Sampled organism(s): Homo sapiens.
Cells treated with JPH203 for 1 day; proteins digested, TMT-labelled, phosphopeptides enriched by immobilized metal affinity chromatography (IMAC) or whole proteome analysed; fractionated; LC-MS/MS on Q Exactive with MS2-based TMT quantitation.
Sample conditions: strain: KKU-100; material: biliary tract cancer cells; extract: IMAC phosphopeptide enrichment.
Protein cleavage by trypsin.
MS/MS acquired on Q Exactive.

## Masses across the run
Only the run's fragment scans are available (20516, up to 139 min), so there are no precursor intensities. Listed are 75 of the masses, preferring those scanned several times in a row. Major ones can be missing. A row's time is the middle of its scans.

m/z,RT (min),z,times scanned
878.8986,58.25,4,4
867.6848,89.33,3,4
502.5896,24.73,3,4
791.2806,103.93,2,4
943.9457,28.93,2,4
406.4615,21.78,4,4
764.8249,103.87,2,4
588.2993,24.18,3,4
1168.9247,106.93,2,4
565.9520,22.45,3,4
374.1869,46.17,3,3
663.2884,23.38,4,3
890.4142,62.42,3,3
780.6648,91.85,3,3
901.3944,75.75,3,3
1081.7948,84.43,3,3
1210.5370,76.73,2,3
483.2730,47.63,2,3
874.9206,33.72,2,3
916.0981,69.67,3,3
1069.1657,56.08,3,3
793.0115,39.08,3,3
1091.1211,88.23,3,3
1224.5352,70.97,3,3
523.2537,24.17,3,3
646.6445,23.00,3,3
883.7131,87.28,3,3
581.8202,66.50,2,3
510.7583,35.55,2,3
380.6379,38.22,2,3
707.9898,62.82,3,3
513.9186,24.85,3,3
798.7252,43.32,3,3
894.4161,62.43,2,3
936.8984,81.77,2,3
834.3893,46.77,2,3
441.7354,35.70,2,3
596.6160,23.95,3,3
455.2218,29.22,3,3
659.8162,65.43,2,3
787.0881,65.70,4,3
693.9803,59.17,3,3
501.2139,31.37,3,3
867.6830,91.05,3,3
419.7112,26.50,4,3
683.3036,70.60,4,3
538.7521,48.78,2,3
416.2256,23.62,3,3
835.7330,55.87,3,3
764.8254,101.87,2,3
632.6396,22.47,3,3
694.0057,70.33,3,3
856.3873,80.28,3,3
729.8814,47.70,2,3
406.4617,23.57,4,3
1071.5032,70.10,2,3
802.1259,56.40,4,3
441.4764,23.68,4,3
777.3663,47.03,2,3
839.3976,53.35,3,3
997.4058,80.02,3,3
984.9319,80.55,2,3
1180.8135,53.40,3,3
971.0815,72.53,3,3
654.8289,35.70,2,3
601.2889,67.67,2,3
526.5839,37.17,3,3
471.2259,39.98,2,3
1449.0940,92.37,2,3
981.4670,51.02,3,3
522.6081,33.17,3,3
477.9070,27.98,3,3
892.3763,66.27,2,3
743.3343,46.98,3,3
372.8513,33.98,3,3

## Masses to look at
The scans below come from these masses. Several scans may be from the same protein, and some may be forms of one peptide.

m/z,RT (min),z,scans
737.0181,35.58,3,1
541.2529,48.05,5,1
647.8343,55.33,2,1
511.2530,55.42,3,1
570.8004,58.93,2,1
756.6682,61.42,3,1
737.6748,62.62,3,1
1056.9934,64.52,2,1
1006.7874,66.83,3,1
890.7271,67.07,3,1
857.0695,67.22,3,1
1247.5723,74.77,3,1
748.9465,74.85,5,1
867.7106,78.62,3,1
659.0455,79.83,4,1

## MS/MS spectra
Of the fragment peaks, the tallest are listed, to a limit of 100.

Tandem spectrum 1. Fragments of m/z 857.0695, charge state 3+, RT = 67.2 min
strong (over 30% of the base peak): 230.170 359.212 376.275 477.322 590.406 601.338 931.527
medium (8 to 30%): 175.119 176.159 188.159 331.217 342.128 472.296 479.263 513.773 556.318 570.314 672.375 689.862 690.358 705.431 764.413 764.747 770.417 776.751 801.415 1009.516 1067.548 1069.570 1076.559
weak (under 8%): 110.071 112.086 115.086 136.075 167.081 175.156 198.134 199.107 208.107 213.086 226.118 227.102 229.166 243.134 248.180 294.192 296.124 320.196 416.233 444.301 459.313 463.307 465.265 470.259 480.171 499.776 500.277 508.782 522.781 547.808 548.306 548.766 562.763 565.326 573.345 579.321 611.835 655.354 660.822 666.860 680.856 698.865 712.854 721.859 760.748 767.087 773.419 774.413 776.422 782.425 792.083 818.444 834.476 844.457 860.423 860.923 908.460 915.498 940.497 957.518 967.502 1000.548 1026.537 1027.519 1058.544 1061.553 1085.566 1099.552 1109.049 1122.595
Candidates:
1) (+229.16)-ELEAERS(+79.97)LM(+15.99)SS(+79.97)PEDLTK(+229.16), 80%
2) (+229.16)-ELEAERS(+79.97)LM(+15.99)S(+79.97)SPEDLTK(+229.16), 10%
3) (+229.16)-ELEAERSLM(+15.99)S(+79.97)S(+79.97)PEDLTK(+229.16), 5%
Protein: Microtubule-associated protein 1B (MAP1B, P46821)
Fragment assignments (first sequence):
| m/z | ion |
|---|---|
| 112.086 | imm R-NH3 |
| 199.107 | internal PE-CO |
| 227.102 | internal PE |
| 230.170 | whole tag |
| 243.134 | internal LE |
| 331.217 | a1 |
| 342.128 | internal PED |
| 359.212 | b1 |
| 376.275 | y1 |
| 444.301 | a2 |
| 459.313 | y2-H2O |
| 470.259 | b6-H2O^2 |
| 472.296 | b2 |
| 477.322 | y2 |
| 479.263 | b6^2 |
| 513.773 | b7-H3PO4^2 |
| 562.763 | b7^2 |
| 570.314 | b8-H3PO4^2 |
| 573.345 | a3 |
| 590.406 | y3 |
| 601.338 | b3 |
| 672.375 | b4 |
| 705.431 | y4 |
| 773.419 | a5 |
| 801.415 | b5 |
| 834.476 | y5 |
| 931.527 | y6 |
| 940.497 | b6-NH3 |
| 957.518 | b6 |
| 1000.548 | y7-H3PO4 |
| 1026.537 | b7-H3PO4 |

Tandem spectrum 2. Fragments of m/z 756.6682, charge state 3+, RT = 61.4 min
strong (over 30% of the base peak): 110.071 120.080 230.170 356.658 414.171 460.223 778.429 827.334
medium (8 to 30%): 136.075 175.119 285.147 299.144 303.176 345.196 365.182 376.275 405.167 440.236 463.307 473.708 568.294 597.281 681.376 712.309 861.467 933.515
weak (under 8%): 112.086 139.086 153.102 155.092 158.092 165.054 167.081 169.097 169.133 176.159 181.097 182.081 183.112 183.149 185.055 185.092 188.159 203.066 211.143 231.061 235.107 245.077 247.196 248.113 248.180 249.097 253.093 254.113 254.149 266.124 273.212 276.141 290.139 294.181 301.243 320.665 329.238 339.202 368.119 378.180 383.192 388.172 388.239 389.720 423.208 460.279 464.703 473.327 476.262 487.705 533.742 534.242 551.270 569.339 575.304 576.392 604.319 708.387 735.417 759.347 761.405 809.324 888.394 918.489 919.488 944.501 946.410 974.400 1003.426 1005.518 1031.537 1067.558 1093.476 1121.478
Candidates:
1) (+229.16)-DDHDDFFSTT(+79.97)PLQHQR, 85%
2) (+229.16)-DDHDDFFS(+79.97)TTPLQHQR, 5%
3) (+229.16)-DDHDDFFST(+79.97)TPLQHQR, 5%
Protein: Mis18-binding protein 1 (MIS18BP1, Q6P0N0)
Fragment assignments (first sequence):
| m/z | ion |
|---|---|
| 110.071 | imm H |
| 112.086 | imm R-NH3 |
| 120.080 | imm F |
| 158.092 | y1-NH3 |
| 175.119 | y1 |
| 183.149 | internal PL-CO |
| 203.066 | internal DD-CO |
| 211.143 | internal PL |
| 230.170 | whole tag |
| 231.061 | internal DD |
| 235.107 | internal FS |
| 253.093 | internal DH |
| 266.124 | internal QH |
| 276.141 | y4-NH3^2 |
| 290.139 | b3-H2O^2 |
| 299.144 | b3^2 |
| 303.176 | y2 |
| 339.202 | internal PLQ |
| 345.196 | b1 |
| 356.658 | b4^2 |
| 368.119 | internal DHD |
| 389.720 | y6^2 |
| 405.167 | b5-H2O^2 |
| 414.171 | b5^2 |
| 423.208 | y3-NH3 |
| 440.236 | y3 |
| 460.223 | b2 |
| 476.262 | internal PLQH |
| 487.705 | b6^2 |
| 551.270 | y4-NH3 |
| 568.294 | y4 |
| 597.281 | b3 |
| 604.319 | internal PLQHQ |
| 681.376 | y5 |
| 712.309 | b4 |
| 761.405 | y6-NH3 |
| 778.429 | y6 |
| 809.324 | b5-H2O |
| 827.334 | b5 |
| 861.467 | y7-H3PO4 |
| 946.410 | a6 |
| 974.400 | b6 |
| 1093.476 | a7 |
| 1121.478 | b7 |

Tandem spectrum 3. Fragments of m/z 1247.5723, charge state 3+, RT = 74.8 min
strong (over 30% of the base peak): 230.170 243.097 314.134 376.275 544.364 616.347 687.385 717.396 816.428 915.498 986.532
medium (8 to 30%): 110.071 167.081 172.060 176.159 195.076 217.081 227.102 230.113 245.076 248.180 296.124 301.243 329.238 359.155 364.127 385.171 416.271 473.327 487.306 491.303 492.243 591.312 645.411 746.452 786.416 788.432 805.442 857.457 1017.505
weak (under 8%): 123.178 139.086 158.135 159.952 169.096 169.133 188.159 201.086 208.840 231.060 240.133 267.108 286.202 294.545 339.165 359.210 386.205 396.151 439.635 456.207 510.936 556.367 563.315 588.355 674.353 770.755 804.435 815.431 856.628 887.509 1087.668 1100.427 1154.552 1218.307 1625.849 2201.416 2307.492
Candidates:
1) (+229.16)-VSAEAEVAPVS(+79.97)PEVTQEVVEEHC(+57.02)AS(+79.97)PEDK(+229.16), 90%
2) (+229.16)-VSAEAEVAPVSPEVT(+79.97)QEVVEEHC(+57.02)AS(+79.97)PEDK(+229.16), 10%
Protein: Microtubule-associated protein 1B (MAP1B, P46821)
Fragment assignments (first sequence):
| m/z | ion |
|---|---|
| 110.071 | imm H |
| 169.096 | internal AP |
| 201.086 | internal AE |
| 217.081 | internal ED-CO |
| 227.102 | internal PE |
| 230.113 | internal TQ |
| 230.170 | whole tag |
| 245.076 | internal ED |
| 267.108 | internal EH |
| 301.243 | a1 |
| 329.238 | b1 |
| 359.155 | internal TQE |
| 364.127 | internal PVS(+79.97) |
| 376.275 | y1 |
| 396.151 | internal EEH |
| 416.271 | b2 |
| 487.306 | b3 |
| 491.303 | y2 |
| 588.355 | a4 |
| 616.347 | b4 |
| 687.385 | b5 |
| 717.396 | y4 |
| 786.416 | y5-H3PO4 |
| 788.432 | a6 |
| 816.428 | b6 |
| 857.457 | y6-H3PO4 |
| 915.498 | b7 |
| 986.532 | b8 |
| 1154.552 | y8-H3PO4 |

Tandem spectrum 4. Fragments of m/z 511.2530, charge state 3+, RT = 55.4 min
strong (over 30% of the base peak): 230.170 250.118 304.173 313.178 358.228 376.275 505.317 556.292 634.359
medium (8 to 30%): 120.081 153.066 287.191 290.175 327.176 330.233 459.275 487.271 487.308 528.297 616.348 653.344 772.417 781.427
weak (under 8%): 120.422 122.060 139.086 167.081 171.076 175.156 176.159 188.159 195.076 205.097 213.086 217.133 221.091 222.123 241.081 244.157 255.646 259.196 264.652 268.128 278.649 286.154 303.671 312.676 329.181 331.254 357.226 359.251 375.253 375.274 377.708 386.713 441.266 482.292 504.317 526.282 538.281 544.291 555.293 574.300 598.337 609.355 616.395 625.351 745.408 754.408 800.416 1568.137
Candidates:
1) (+229.16)-GAES(+79.97)PFEEK(+229.16), 99%
Protein: Microtubule-associated protein 1B (MAP1B, P46821)
Fragment assignments:
| m/z | ion |
|---|---|
| 120.081 | imm F |
| 230.170 | whole tag |
| 244.157 | y2-H2O^2 |
| 259.196 | a1 |
| 287.191 | b1 |
| 330.233 | a2 |
| 358.228 | b2 |
| 359.251 | y1-NH3 |
| 376.275 | y1 |
| 459.275 | a3 |
| 487.271 | b3 |
| 487.308 | y2-H2O |
| 505.317 | y2 |
| 556.292 | b4-H3PO4 |
| 616.348 | y3-H2O |
| 634.359 | y3 |
| 653.344 | b5-H3PO4 |
| 781.427 | y4 |
| 800.416 | b6-H3PO4 |

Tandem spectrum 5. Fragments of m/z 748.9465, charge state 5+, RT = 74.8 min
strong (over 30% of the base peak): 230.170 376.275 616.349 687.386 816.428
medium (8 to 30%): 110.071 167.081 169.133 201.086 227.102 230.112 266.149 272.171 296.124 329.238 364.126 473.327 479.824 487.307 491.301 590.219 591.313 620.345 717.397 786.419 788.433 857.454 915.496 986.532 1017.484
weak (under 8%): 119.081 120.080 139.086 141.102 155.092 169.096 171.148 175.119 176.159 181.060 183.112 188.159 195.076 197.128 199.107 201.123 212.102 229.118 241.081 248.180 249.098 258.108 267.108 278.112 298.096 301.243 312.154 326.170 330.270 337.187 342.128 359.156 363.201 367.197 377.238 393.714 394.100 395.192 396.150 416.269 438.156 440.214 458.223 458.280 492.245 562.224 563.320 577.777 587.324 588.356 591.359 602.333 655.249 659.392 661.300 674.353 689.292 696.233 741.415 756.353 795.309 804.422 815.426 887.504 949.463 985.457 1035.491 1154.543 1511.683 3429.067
The same neutral mass as scan 3, at another charge and at about the same time. Shared peaks include that scan's b4, b5, b6, b7, b8, y1, y2 and y4.
Candidates:
1) (+229.16)-VSAEAEVAPVS(+79.97)PEVTQEVVEEHC(+57.02)AS(+79.97)PEDK(+229.16), 85%
2) (+229.16)-VSAEAEVAPVSPEVT(+79.97)QEVVEEHC(+57.02)AS(+79.97)PEDK(+229.16), 10%
Protein: Microtubule-associated protein 1B (MAP1B, P46821)
Fragment assignments (first sequence):
| m/z | ion |
|---|---|
| 110.071 | imm H |
| 141.102 | internal AP-CO |
| 169.096 | internal AP |
| 169.133 | internal PV-CO |
| 183.112 | internal VT-H2O |
| 197.128 | internal PV |
| 199.107 | internal PE-CO |
| 201.086 | internal AE |
| 201.123 | internal VT |
| 212.102 | internal TQ-H2O |
| 227.102 | internal PE |
| 229.118 | internal EV |
| 230.112 | internal TQ |
| 230.170 | whole tag |
| 249.098 | internal EH-H2O |
| 258.108 | internal QE |
| 267.108 | internal EH |
| 298.096 | internal HC(+57.02) |
| 301.243 | a1 |
| 326.170 | internal PEV |
| 329.238 | b1 |
| 342.128 | internal PED |
| 359.156 | internal TQE |
| 364.126 | internal PVS(+79.97) |
| 376.275 | y1 |
| 393.714 | y5-H3PO4^2 |
| 394.100 | internal S(+79.97)PE |
| 396.150 | internal EEH |
| 416.269 | b2 |
| 458.223 | internal EVTQ |
| 487.307 | b3 |
| 491.301 | y2 |
| 577.777 | y8-H3PO4^2 |
| 588.356 | a4 |
| 590.219 | internal PVS(+79.97)PE |
| 602.333 | y3-H2O |
| 616.349 | b4 |
| 620.345 | y3 |
| 659.392 | a5 |
| 687.386 | b5 |
| 689.292 | internal PVS(+79.97)PEV |
| 717.397 | y4 |
| 756.353 | y11-H3PO4^2 |
| 786.419 | y5-H3PO4 |
| 788.433 | a6 |
| 816.428 | b6 |
| 857.454 | y6-H3PO4 |
| 887.504 | a7 |
| 915.496 | b7 |
| 986.532 | b8 |
| 1017.484 | y7-H3PO4 |
| 1154.543 | y8-H3PO4 |
| 1511.683 | y11-H3PO4 |

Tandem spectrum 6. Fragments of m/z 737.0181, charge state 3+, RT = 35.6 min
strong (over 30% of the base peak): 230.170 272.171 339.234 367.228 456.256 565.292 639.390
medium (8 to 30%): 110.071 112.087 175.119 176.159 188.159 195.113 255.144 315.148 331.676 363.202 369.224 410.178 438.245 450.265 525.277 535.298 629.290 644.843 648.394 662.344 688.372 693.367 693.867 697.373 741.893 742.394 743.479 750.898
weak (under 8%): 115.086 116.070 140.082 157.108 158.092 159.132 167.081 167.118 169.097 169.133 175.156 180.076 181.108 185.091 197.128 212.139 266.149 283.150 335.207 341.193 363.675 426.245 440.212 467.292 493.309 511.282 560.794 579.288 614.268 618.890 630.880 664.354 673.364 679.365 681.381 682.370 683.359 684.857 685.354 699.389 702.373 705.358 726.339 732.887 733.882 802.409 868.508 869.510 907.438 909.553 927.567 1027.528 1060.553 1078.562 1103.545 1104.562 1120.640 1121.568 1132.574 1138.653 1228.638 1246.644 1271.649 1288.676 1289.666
Candidates:
1) (+229.16)-HM(+15.99)DPPPAPVQDRS(+79.97)PSPR, 85%
2) (+229.16)-HM(+15.99)DPPPAPVQDRSPS(+79.97)PR, 10%
Protein: Microtubule-associated protein 1B (MAP1B, P46821)
Fragment assignments (first sequence):
| m/z | ion |
|---|---|
| 110.071 | imm H |
| 112.087 | imm R-NH3 |
| 157.108 | y1-H2O |
| 158.092 | y1-NH3 |
| 175.119 | y1 |
| 230.170 | whole tag |
| 255.144 | y2-NH3 |
| 266.149 | internal PPA |
| 272.171 | y2 |
| 315.148 | b3^2 |
| 339.234 | a1 |
| 341.193 | y3-H2O |
| 363.202 | internal PPPA |
| 363.675 | b4^2 |
| 367.228 | b1 |
| 438.245 | y4-H2O |
| 440.212 | internal PVQD |
| 450.265 | b2-CH4SO |
| 456.256 | y4 |
| 525.277 | y5-H3PO4 |
| 560.794 | y10-H3PO4^2 |
| 565.292 | b3-CH4SO |
| 629.290 | b3 |
| 644.843 | y12-H3PO4^2 |
| 662.344 | b4-CH4SO |
| 681.381 | y6-H3PO4 |
| 693.367 | y13-H3PO4^2 |
| 693.867 | y13-H3PO4^2 isotope |
| 726.339 | b4 |
| 741.893 | y14-H3PO4^2 |
| 742.394 | y14-H3PO4^2 isotope |
| 1288.676 | y12-H3PO4 |

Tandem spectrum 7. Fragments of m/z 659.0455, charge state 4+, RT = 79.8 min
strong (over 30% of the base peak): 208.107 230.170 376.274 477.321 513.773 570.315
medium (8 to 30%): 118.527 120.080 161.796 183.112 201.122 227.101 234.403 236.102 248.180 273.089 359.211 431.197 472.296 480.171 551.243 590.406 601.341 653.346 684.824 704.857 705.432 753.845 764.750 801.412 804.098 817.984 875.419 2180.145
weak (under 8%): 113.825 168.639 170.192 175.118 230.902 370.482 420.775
Candidates:
1) (+229.16)-ELEAERS(+79.97)LMS(+79.97)S(+79.97)PEDLTK(+229.16), 98%
Protein: Microtubule-associated protein 1B (MAP1B, P46821)
Fragment assignments:
| m/z | ion |
|---|---|
| 227.101 | internal PE |
| 230.170 | whole tag |
| 359.211 | b1 |
| 376.274 | y1 |
| 472.296 | b2 |
| 477.321 | y2 |
| 513.773 | b7-H3PO4^2 |
| 570.315 | b8-H3PO4^2 |
| 590.406 | y3 |
| 601.341 | b3 |
| 684.824 | b9^2 |
| 705.432 | y4 |
| 801.412 | b5 |

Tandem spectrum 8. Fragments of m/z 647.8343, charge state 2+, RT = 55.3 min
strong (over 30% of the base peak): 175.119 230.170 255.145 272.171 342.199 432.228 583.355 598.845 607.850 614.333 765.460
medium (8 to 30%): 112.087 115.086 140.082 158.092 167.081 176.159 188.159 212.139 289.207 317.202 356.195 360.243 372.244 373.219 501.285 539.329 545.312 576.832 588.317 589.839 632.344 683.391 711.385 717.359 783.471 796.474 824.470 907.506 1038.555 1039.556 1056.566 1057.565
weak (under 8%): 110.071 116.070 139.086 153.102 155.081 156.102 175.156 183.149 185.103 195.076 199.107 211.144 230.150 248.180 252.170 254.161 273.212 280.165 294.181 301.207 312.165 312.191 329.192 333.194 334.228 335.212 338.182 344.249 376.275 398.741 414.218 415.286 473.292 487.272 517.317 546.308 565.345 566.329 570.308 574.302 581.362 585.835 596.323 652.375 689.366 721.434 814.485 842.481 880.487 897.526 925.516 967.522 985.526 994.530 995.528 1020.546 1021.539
Candidates:
1) (+229.16)-SDIS(+79.97)PLTPR, 99%
Protein: Microtubule-associated protein 1B (MAP1B, P46821)
Fragment assignments:
| m/z | ion |
|---|---|
| 112.087 | imm R-NH3 |
| 158.092 | y1-NH3 |
| 175.119 | y1 |
| 183.149 | internal PL-CO |
| 199.107 | internal TP |
| 211.144 | internal PL |
| 230.170 | whole tag |
| 254.161 | y2-H2O |
| 255.145 | y2-NH3 |
| 272.171 | y2 |
| 289.207 | a1 |
| 294.181 | internal PLT-H2O |
| 312.191 | internal PLT |
| 317.202 | b1 |
| 356.195 | y3-NH3 |
| 373.219 | y3 |
| 414.218 | b2-H2O |
| 432.228 | b2 |
| 517.317 | a3 |
| 545.312 | b3 |
| 565.345 | y5-H2O |
| 566.329 | y5-NH3 |
| 583.355 | y5 |
| 598.845 | precursor-H3PO4^2 |
| 614.333 | b4-H3PO4 |
| 652.375 | y6-H3PO4 |
| 711.385 | b5-H3PO4 |
| 765.460 | y7-H3PO4 |
| 824.470 | b6-H3PO4 |
| 880.487 | y8-H3PO4 |
| 925.516 | b7-H3PO4 |

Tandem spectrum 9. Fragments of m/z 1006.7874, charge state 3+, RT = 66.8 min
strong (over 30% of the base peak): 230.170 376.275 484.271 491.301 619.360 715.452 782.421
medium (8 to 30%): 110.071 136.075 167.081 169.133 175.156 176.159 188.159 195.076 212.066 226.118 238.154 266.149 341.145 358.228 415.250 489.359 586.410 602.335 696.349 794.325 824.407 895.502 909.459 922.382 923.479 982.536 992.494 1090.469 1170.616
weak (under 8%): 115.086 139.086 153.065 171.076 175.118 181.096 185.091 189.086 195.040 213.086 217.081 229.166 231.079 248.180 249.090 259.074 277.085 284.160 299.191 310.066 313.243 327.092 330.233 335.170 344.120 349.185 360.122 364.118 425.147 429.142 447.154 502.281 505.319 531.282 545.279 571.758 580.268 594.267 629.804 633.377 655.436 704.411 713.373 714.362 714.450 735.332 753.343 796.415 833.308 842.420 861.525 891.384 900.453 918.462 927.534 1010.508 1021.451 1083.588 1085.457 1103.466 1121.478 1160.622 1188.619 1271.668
Candidates:
1) (+229.16)-QGS(+79.97)PDQVS(+79.97)PVSEM(+15.99)TSTSLYQDK(+229.16), 95%
Protein: Microtubule-associated protein 1B (MAP1B, P46821)
Fragment assignments:
| m/z | ion |
|---|---|
| 136.075 | imm Y |
| 171.076 | internal TS-H2O |
| 185.091 | internal PD-CO |
| 189.086 | internal TS |
| 213.086 | internal PD |
| 217.081 | internal SE |
| 230.170 | whole tag |
| 231.079 | internal M(+15.99)T-H2O |
| 249.090 | internal M(+15.99)T |
| 259.074 | internal EM(+15.99)-H2O |
| 266.149 | internal PVS-H2O |
| 277.085 | internal EM(+15.99) |
| 284.160 | internal PVS |
| 330.233 | a1 |
| 341.145 | internal PDQ |
| 358.228 | b1 |
| 364.118 | internal SEM(+15.99) |
| 376.275 | y1 |
| 415.250 | b2 |
| 484.271 | b3-H3PO4 |
| 491.301 | y2 |
| 602.335 | y3-NH3 |
| 619.360 | y3 |
| 696.349 | b5-H3PO4 |
| 782.421 | y4 |
| 794.325 | b5 |
| 824.407 | b6-H3PO4 |
| 895.502 | y5 |
| 922.382 | b6 |
| 923.479 | b7-H3PO4 |
| 982.536 | y6 |
| 1021.451 | b7 |
| 1083.588 | y7 |
| 1090.469 | b8-H3PO4 |
| 1170.616 | y8 |
| 1271.668 | y9 |

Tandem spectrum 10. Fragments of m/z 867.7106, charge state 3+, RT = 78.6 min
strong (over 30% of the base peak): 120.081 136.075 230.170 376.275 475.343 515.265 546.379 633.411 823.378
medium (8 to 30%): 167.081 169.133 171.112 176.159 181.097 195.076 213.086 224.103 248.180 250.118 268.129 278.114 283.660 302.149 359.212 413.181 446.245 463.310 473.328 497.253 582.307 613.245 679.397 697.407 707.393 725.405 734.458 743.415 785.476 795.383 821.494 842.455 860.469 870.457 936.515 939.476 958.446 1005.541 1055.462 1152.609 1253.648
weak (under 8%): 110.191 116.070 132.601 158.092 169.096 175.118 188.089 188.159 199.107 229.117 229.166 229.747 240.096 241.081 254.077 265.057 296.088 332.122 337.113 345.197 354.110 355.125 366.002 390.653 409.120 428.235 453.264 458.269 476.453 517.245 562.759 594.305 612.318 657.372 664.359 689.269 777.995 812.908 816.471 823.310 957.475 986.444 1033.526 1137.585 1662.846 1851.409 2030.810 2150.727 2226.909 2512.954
Candidates:
1) (+229.16)-ESS(+79.97)PLYS(+79.97)PTFS(+79.97)DSTSAVK(+229.16), 90%
Protein: Microtubule-associated protein 1B (MAP1B, P46821)
Fragment assignments:
| m/z | ion |
|---|---|
| 120.081 | imm F |
| 136.075 | imm Y |
| 171.112 | internal AV |
| 181.097 | internal PT-H2O |
| 199.107 | internal PT |
| 230.170 | whole tag |
| 265.057 | internal S(+79.97)P |
| 359.212 | b1 |
| 376.275 | y1 |
| 428.235 | b2-H2O |
| 446.245 | b2 |
| 475.343 | y2 |
| 515.265 | b3-H3PO4 |
| 546.379 | y3 |
| 612.318 | b4-H3PO4 |
| 613.245 | b3 |
| 633.411 | y4 |
| 725.405 | b5-H3PO4 |
| 734.458 | y5 |
| 795.383 | a5 |
| 821.494 | y6 |
| 823.378 | b5 |
| 936.515 | y7 |
| 958.446 | a6 |
| 986.444 | b6 |
| 1005.541 | y8-H3PO4 |
| 1055.462 | b7-H3PO4 |
| 1152.609 | y9-H3PO4 |
| 1253.648 | y10-H3PO4 |

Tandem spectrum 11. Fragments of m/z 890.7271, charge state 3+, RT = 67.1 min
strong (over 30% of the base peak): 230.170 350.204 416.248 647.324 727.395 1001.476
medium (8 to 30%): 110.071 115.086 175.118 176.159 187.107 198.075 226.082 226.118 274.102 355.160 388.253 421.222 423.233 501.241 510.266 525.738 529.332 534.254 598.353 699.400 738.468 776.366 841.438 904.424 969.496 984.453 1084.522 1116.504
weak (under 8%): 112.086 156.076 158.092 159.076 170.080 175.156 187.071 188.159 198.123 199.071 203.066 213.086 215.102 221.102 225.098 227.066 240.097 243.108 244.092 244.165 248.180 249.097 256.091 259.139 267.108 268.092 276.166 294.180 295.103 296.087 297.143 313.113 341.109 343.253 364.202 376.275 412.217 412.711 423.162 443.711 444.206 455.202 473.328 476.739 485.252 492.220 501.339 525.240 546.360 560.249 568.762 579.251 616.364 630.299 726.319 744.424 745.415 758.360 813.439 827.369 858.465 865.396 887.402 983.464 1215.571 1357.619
Candidates:
1) (+229.16)-WIS(+79.97)ENQDSADVDPQEHSFTR, 99%
Protein: Probable E3 ubiquitin-protein ligase HERC1 (HERC1, Q15751)
Fragment assignments:
| m/z | ion |
|---|---|
| 110.071 | imm H |
| 112.086 | imm R-NH3 |
| 158.092 | y1-NH3 |
| 159.076 | internal SA |
| 175.118 | y1 |
| 187.071 | internal AD |
| 187.107 | internal DV-CO |
| 198.123 | internal PQ-CO |
| 203.066 | internal DS |
| 213.086 | internal DP |
| 215.102 | internal DV |
| 225.098 | internal HS |
| 226.082 | internal EN-H2O |
| 226.118 | internal PQ |
| 230.170 | whole tag |
| 243.108 | internal NQ |
| 244.092 | internal EN |
| 249.097 | internal EH-H2O |
| 256.091 | internal DSA-H2O |
| 259.139 | y2-NH3 |
| 267.108 | internal EH |
| 274.102 | internal DSA |
| 276.166 | y2 |
| 355.160 | internal PQE |
| 388.253 | a1 |
| 416.248 | b1 |
| 423.233 | y3 |
| 443.711 | y7-H2O^2 |
| 444.206 | y7-NH3^2 |
| 492.220 | internal PQEH |
| 501.241 | y8^2 |
| 501.339 | a2 |
| 510.266 | y4 |
| 529.332 | b2 |
| 579.251 | internal PQEHS |
| 598.353 | b3-H3PO4 |
| 630.299 | y5-NH3 |
| 647.324 | y5 |
| 726.319 | internal PQEHSF |
| 727.395 | b4-H3PO4 |
| 758.360 | y6-H2O |
| 776.366 | y6 |
| 841.438 | b5-H3PO4 |
| 887.402 | y7-NH3 |
| 904.424 | y7 |
| 969.496 | b6-H3PO4 |
| 983.464 | y8-H2O |
| 984.453 | y8-NH3 |
| 1001.476 | y8 |
| 1084.522 | b7-H3PO4 |
| 1116.504 | y9 |
| 1215.571 | y10 |
| 1357.619 | b10-H3PO4 |

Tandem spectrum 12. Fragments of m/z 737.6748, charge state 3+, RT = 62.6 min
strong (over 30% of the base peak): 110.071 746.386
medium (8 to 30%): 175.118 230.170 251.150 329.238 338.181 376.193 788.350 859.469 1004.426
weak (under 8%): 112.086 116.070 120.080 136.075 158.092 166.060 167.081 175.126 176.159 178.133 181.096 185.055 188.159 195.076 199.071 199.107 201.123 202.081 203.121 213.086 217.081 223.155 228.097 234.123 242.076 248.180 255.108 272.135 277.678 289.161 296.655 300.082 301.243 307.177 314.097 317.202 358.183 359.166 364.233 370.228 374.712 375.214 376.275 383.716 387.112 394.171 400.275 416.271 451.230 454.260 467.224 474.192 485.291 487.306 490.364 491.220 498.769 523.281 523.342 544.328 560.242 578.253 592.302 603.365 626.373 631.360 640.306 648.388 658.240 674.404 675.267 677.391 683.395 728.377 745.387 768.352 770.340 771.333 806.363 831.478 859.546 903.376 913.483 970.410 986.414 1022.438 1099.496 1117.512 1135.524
Candidates:
1) (+229.16)-VASGSDLHLTDIDS(+79.97)DSNR, 95%
2) (+229.16)-VASGSDLHLT(+79.97)DIDSDSNR, 5%
Protein: Unconventional myosin-XVIIIa (MYO18A, Q92614)
Fragment assignments (first sequence):
| m/z | ion |
|---|---|
| 110.071 | imm H |
| 112.086 | imm R-NH3 |
| 158.092 | y1-NH3 |
| 175.118 | y1 |
| 199.071 | internal TD-H2O |
| 202.081 | internal SN |
| 217.081 | internal TD |
| 223.155 | internal LH-CO |
| 230.170 | whole tag |
| 251.150 | internal LH |
| 272.135 | y2-NH3 |
| 289.161 | y2 |
| 301.243 | a1 |
| 329.238 | b1 |
| 358.183 | y3-H2O |
| 359.166 | y3-NH3 |
| 364.233 | internal LHL |
| 376.193 | y3 |
| 400.275 | b2 |
| 467.224 | internal HLTD |
| 474.192 | y4-NH3 |
| 487.306 | b3 |
| 491.220 | y4 |
| 498.769 | b8^2 |
| 544.328 | b4 |
| 560.242 | y5-H3PO4 |
| 603.365 | a5 |
| 631.360 | b5 |
| 675.267 | y6-H3PO4 |
| 728.377 | b6-H2O |
| 746.386 | b6 |
| 788.350 | y7-H3PO4 |
| 831.478 | a7 |
| 859.469 | b7 |
| 903.376 | y8-H3PO4 |
| 1004.426 | y9-H3PO4 |
| 1117.512 | y10-H3PO4 |

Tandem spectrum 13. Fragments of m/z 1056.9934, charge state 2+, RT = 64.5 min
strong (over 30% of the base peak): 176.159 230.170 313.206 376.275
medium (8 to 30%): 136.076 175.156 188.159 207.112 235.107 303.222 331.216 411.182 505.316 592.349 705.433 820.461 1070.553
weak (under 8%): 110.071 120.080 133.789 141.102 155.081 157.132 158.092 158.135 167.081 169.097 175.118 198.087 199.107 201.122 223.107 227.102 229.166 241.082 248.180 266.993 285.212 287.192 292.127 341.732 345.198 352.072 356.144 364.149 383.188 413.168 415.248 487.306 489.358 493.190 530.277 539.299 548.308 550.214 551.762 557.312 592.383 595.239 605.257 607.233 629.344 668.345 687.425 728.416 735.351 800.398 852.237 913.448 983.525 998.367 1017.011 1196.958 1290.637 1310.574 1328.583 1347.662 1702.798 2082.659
Candidates:
1) (+229.16)-T(+79.97)PEEGGYSYDISEK(+229.16), 99%
Protein: Microtubule-associated protein 1B (MAP1B, P46821)
Fragment assignments:
| m/z | ion |
|---|---|
| 136.076 | imm Y |
| 230.170 | whole tag |
| 356.144 | internal PEE |
| 376.275 | y1 |
| 383.188 | a1 |
| 411.182 | b1 |
| 413.168 | internal PEEG |
| 487.306 | y2-H2O |
| 505.316 | y2 |
| 539.299 | b3-H3PO4 |
| 592.349 | y3 |
| 668.345 | b4-H3PO4 |
| 687.425 | y4-H2O |
| 705.433 | y4 |
| 820.461 | y5 |
| 983.525 | y6 |
| 1070.553 | y7 |
| 1290.637 | y9 |
| 1310.574 | b10-H3PO4 |
| 1347.662 | y10 |
| 1702.798 | y13 |

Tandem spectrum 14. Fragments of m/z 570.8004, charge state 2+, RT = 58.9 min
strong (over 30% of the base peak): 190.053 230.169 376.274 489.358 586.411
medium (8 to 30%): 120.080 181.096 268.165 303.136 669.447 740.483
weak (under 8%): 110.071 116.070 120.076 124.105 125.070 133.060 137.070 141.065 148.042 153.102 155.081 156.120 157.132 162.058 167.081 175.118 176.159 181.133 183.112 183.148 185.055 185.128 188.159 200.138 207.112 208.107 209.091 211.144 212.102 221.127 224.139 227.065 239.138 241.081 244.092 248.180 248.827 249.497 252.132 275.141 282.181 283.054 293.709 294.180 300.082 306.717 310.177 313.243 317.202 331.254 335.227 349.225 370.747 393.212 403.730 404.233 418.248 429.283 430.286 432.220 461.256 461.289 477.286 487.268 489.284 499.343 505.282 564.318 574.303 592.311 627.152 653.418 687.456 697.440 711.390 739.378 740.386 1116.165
Candidates:
1) (+42.01)-M(+15.99)IAT(+79.97)PLK(+229.16), 99%
Protein: Mis18-binding protein 1 (MIS18BP1, Q6P0N0)
Fragment assignments:
| m/z | ion |
|---|---|
| 157.132 | internal IA-CO |
| 162.058 | a1 |
| 183.148 | internal PL-CO |
| 185.128 | internal IA |
| 190.053 | b1 |
| 211.144 | internal PL |
| 230.169 | whole tag |
| 239.138 | b2-CH4SO |
| 275.141 | a2 |
| 303.136 | b2 |
| 310.177 | b3-CH4SO |
| 335.227 | y4-H3PO4^2 |
| 370.747 | y5-H3PO4^2 |
| 376.274 | y1 |
| 489.358 | y2 |
| 586.411 | y3 |
| 669.447 | y4-H3PO4 |
| 740.483 | y5-H3PO4 |

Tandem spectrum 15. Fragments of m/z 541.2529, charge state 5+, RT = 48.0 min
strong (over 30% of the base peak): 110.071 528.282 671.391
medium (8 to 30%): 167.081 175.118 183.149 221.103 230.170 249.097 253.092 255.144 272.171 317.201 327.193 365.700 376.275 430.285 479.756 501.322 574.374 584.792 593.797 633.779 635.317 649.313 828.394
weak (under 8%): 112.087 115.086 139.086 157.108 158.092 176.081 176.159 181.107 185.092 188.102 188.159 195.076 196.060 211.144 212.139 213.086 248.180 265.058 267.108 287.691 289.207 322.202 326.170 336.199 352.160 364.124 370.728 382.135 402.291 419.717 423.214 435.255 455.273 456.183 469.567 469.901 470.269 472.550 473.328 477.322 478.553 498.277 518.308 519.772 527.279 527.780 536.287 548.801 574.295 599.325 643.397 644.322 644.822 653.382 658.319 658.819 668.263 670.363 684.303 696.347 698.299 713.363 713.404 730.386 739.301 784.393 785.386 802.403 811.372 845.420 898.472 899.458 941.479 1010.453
Candidates:
1) (+229.16)-SLAPDRS(+79.97)DDEHDPLDNTSRPR, 99%
Protein: Unconventional myosin-XVIIIa (MYO18A, Q92614)
Fragment assignments:
| m/z | ion |
|---|---|
| 110.071 | imm H |
| 112.087 | imm R-NH3 |
| 157.108 | y1-H2O |
| 158.092 | y1-NH3 |
| 175.118 | y1 |
| 183.149 | internal PL-CO |
| 185.092 | internal PD-CO |
| 211.144 | internal PL |
| 213.086 | internal PD |
| 230.170 | whole tag |
| 249.097 | internal EH-H2O |
| 253.092 | internal HD |
| 255.144 | y2-NH3 |
| 267.108 | internal EH |
| 272.171 | y2 |
| 289.207 | a1 |
| 317.201 | b1 |
| 326.170 | internal DPL |
| 364.124 | internal DEH-H2O |
| 365.700 | y6^2 |
| 382.135 | internal DEH |
| 402.291 | a2 |
| 423.214 | y7^2 |
| 430.285 | b2 |
| 435.255 | b6^2 |
| 473.328 | a3 |
| 479.756 | y8^2 |
| 498.277 | y4-NH3 |
| 501.322 | b3 |
| 519.772 | y9-NH3^2 |
| 527.279 | b8-H3PO4^2 |
| 527.780 | b8-H3PO4^2 isotope |
| 528.282 | y9^2 |
| 584.792 | b9-H3PO4^2 |
| 599.325 | y5-NH3 |
| 633.779 | b9^2 |
| 649.313 | b10-H3PO4^2 |
| 698.299 | b10^2 |
| 713.363 | y6-NH3 |
| 713.404 | b5 |
| 730.386 | y6 |
| 828.394 | y7-NH3 |
| 845.420 | y7 |
| 941.479 | y8-NH3 |

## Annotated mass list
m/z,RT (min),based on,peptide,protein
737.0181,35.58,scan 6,(+229.16)-HM(+15.99)DPPPAPVQDRS(+79.97)PSPR (site uncertain),MAP1B
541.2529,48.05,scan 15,(+229.16)-SLAPDRS(+79.97)DDEHDPLDNTSRPR,MYO18A
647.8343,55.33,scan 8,(+229.16)-SDIS(+79.97)PLTPR,MAP1B
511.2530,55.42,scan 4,(+229.16)-GAES(+79.97)PFEEK(+229.16),MAP1B
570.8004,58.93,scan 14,(+42.01)-M(+15.99)IAT(+79.97)PLK(+229.16),MIS18BP1
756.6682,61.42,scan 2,(+229.16)-DDHDDFFSTT(+79.97)PLQHQR (site uncertain),MIS18BP1
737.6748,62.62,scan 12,(+229.16)-VASGSDLHLTDIDS(+79.97)DSNR (site uncertain),MYO18A
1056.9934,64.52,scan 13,(+229.16)-T(+79.97)PEEGGYSYDISEK(+229.16),MAP1B
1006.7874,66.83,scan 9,(+229.16)-QGS(+79.97)PDQVS(+79.97)PVSEM(+15.99)TSTSLYQDK(+229.16),MAP1B
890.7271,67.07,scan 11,(+229.16)-WIS(+79.97)ENQDSADVDPQEHSFTR,HERC1
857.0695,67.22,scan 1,(+229.16)-ELEAERS(+79.97)LM(+15.99)SS(+79.97)PEDLTK(+229.16) (site uncertain),MAP1B
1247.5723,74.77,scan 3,(+229.16)-VSAEAEVAPVS(+79.97)PEVTQEVVEEHC(+57.02)AS(+79.97)PEDK(+229.16) (site uncertain),MAP1B
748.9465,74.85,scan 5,(+229.16)-VSAEAEVAPVS(+79.97)PEVTQEVVEEHC(+57.02)AS(+79.97)PEDK(+229.16) (site uncertain),MAP1B
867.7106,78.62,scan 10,(+229.16)-ESS(+79.97)PLYS(+79.97)PTFS(+79.97)DSTSAVK(+229.16),MAP1B
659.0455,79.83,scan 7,(+229.16)-ELEAERS(+79.97)LMS(+79.97)S(+79.97)PEDLTK(+229.16),MAP1B

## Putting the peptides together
- Scans 1, 3, 4, 5, 6, 7, 8, 9, 10 and 13: 8 peptides of Microtubule-associated protein 1B (MAP1B, P46821). These scans cover residues 822-838, 1288-1316, 1424-1432, 1436-1457, 1782-1808, 1949-1962 and 2197-2213 of its 2468 residues.
- Scans 2 and 14: 2 peptides of Mis18-binding protein 1 (MIS18BP1, Q6P0N0). These scans cover residues 1-7 and 984-999 of its 1132 residues.
- Scans 12 and 15: 2 peptides of Unconventional myosin-XVIIIa (MYO18A, Q92614). These scans cover residues 70-87 and 2014-2034 of its 2054 residues.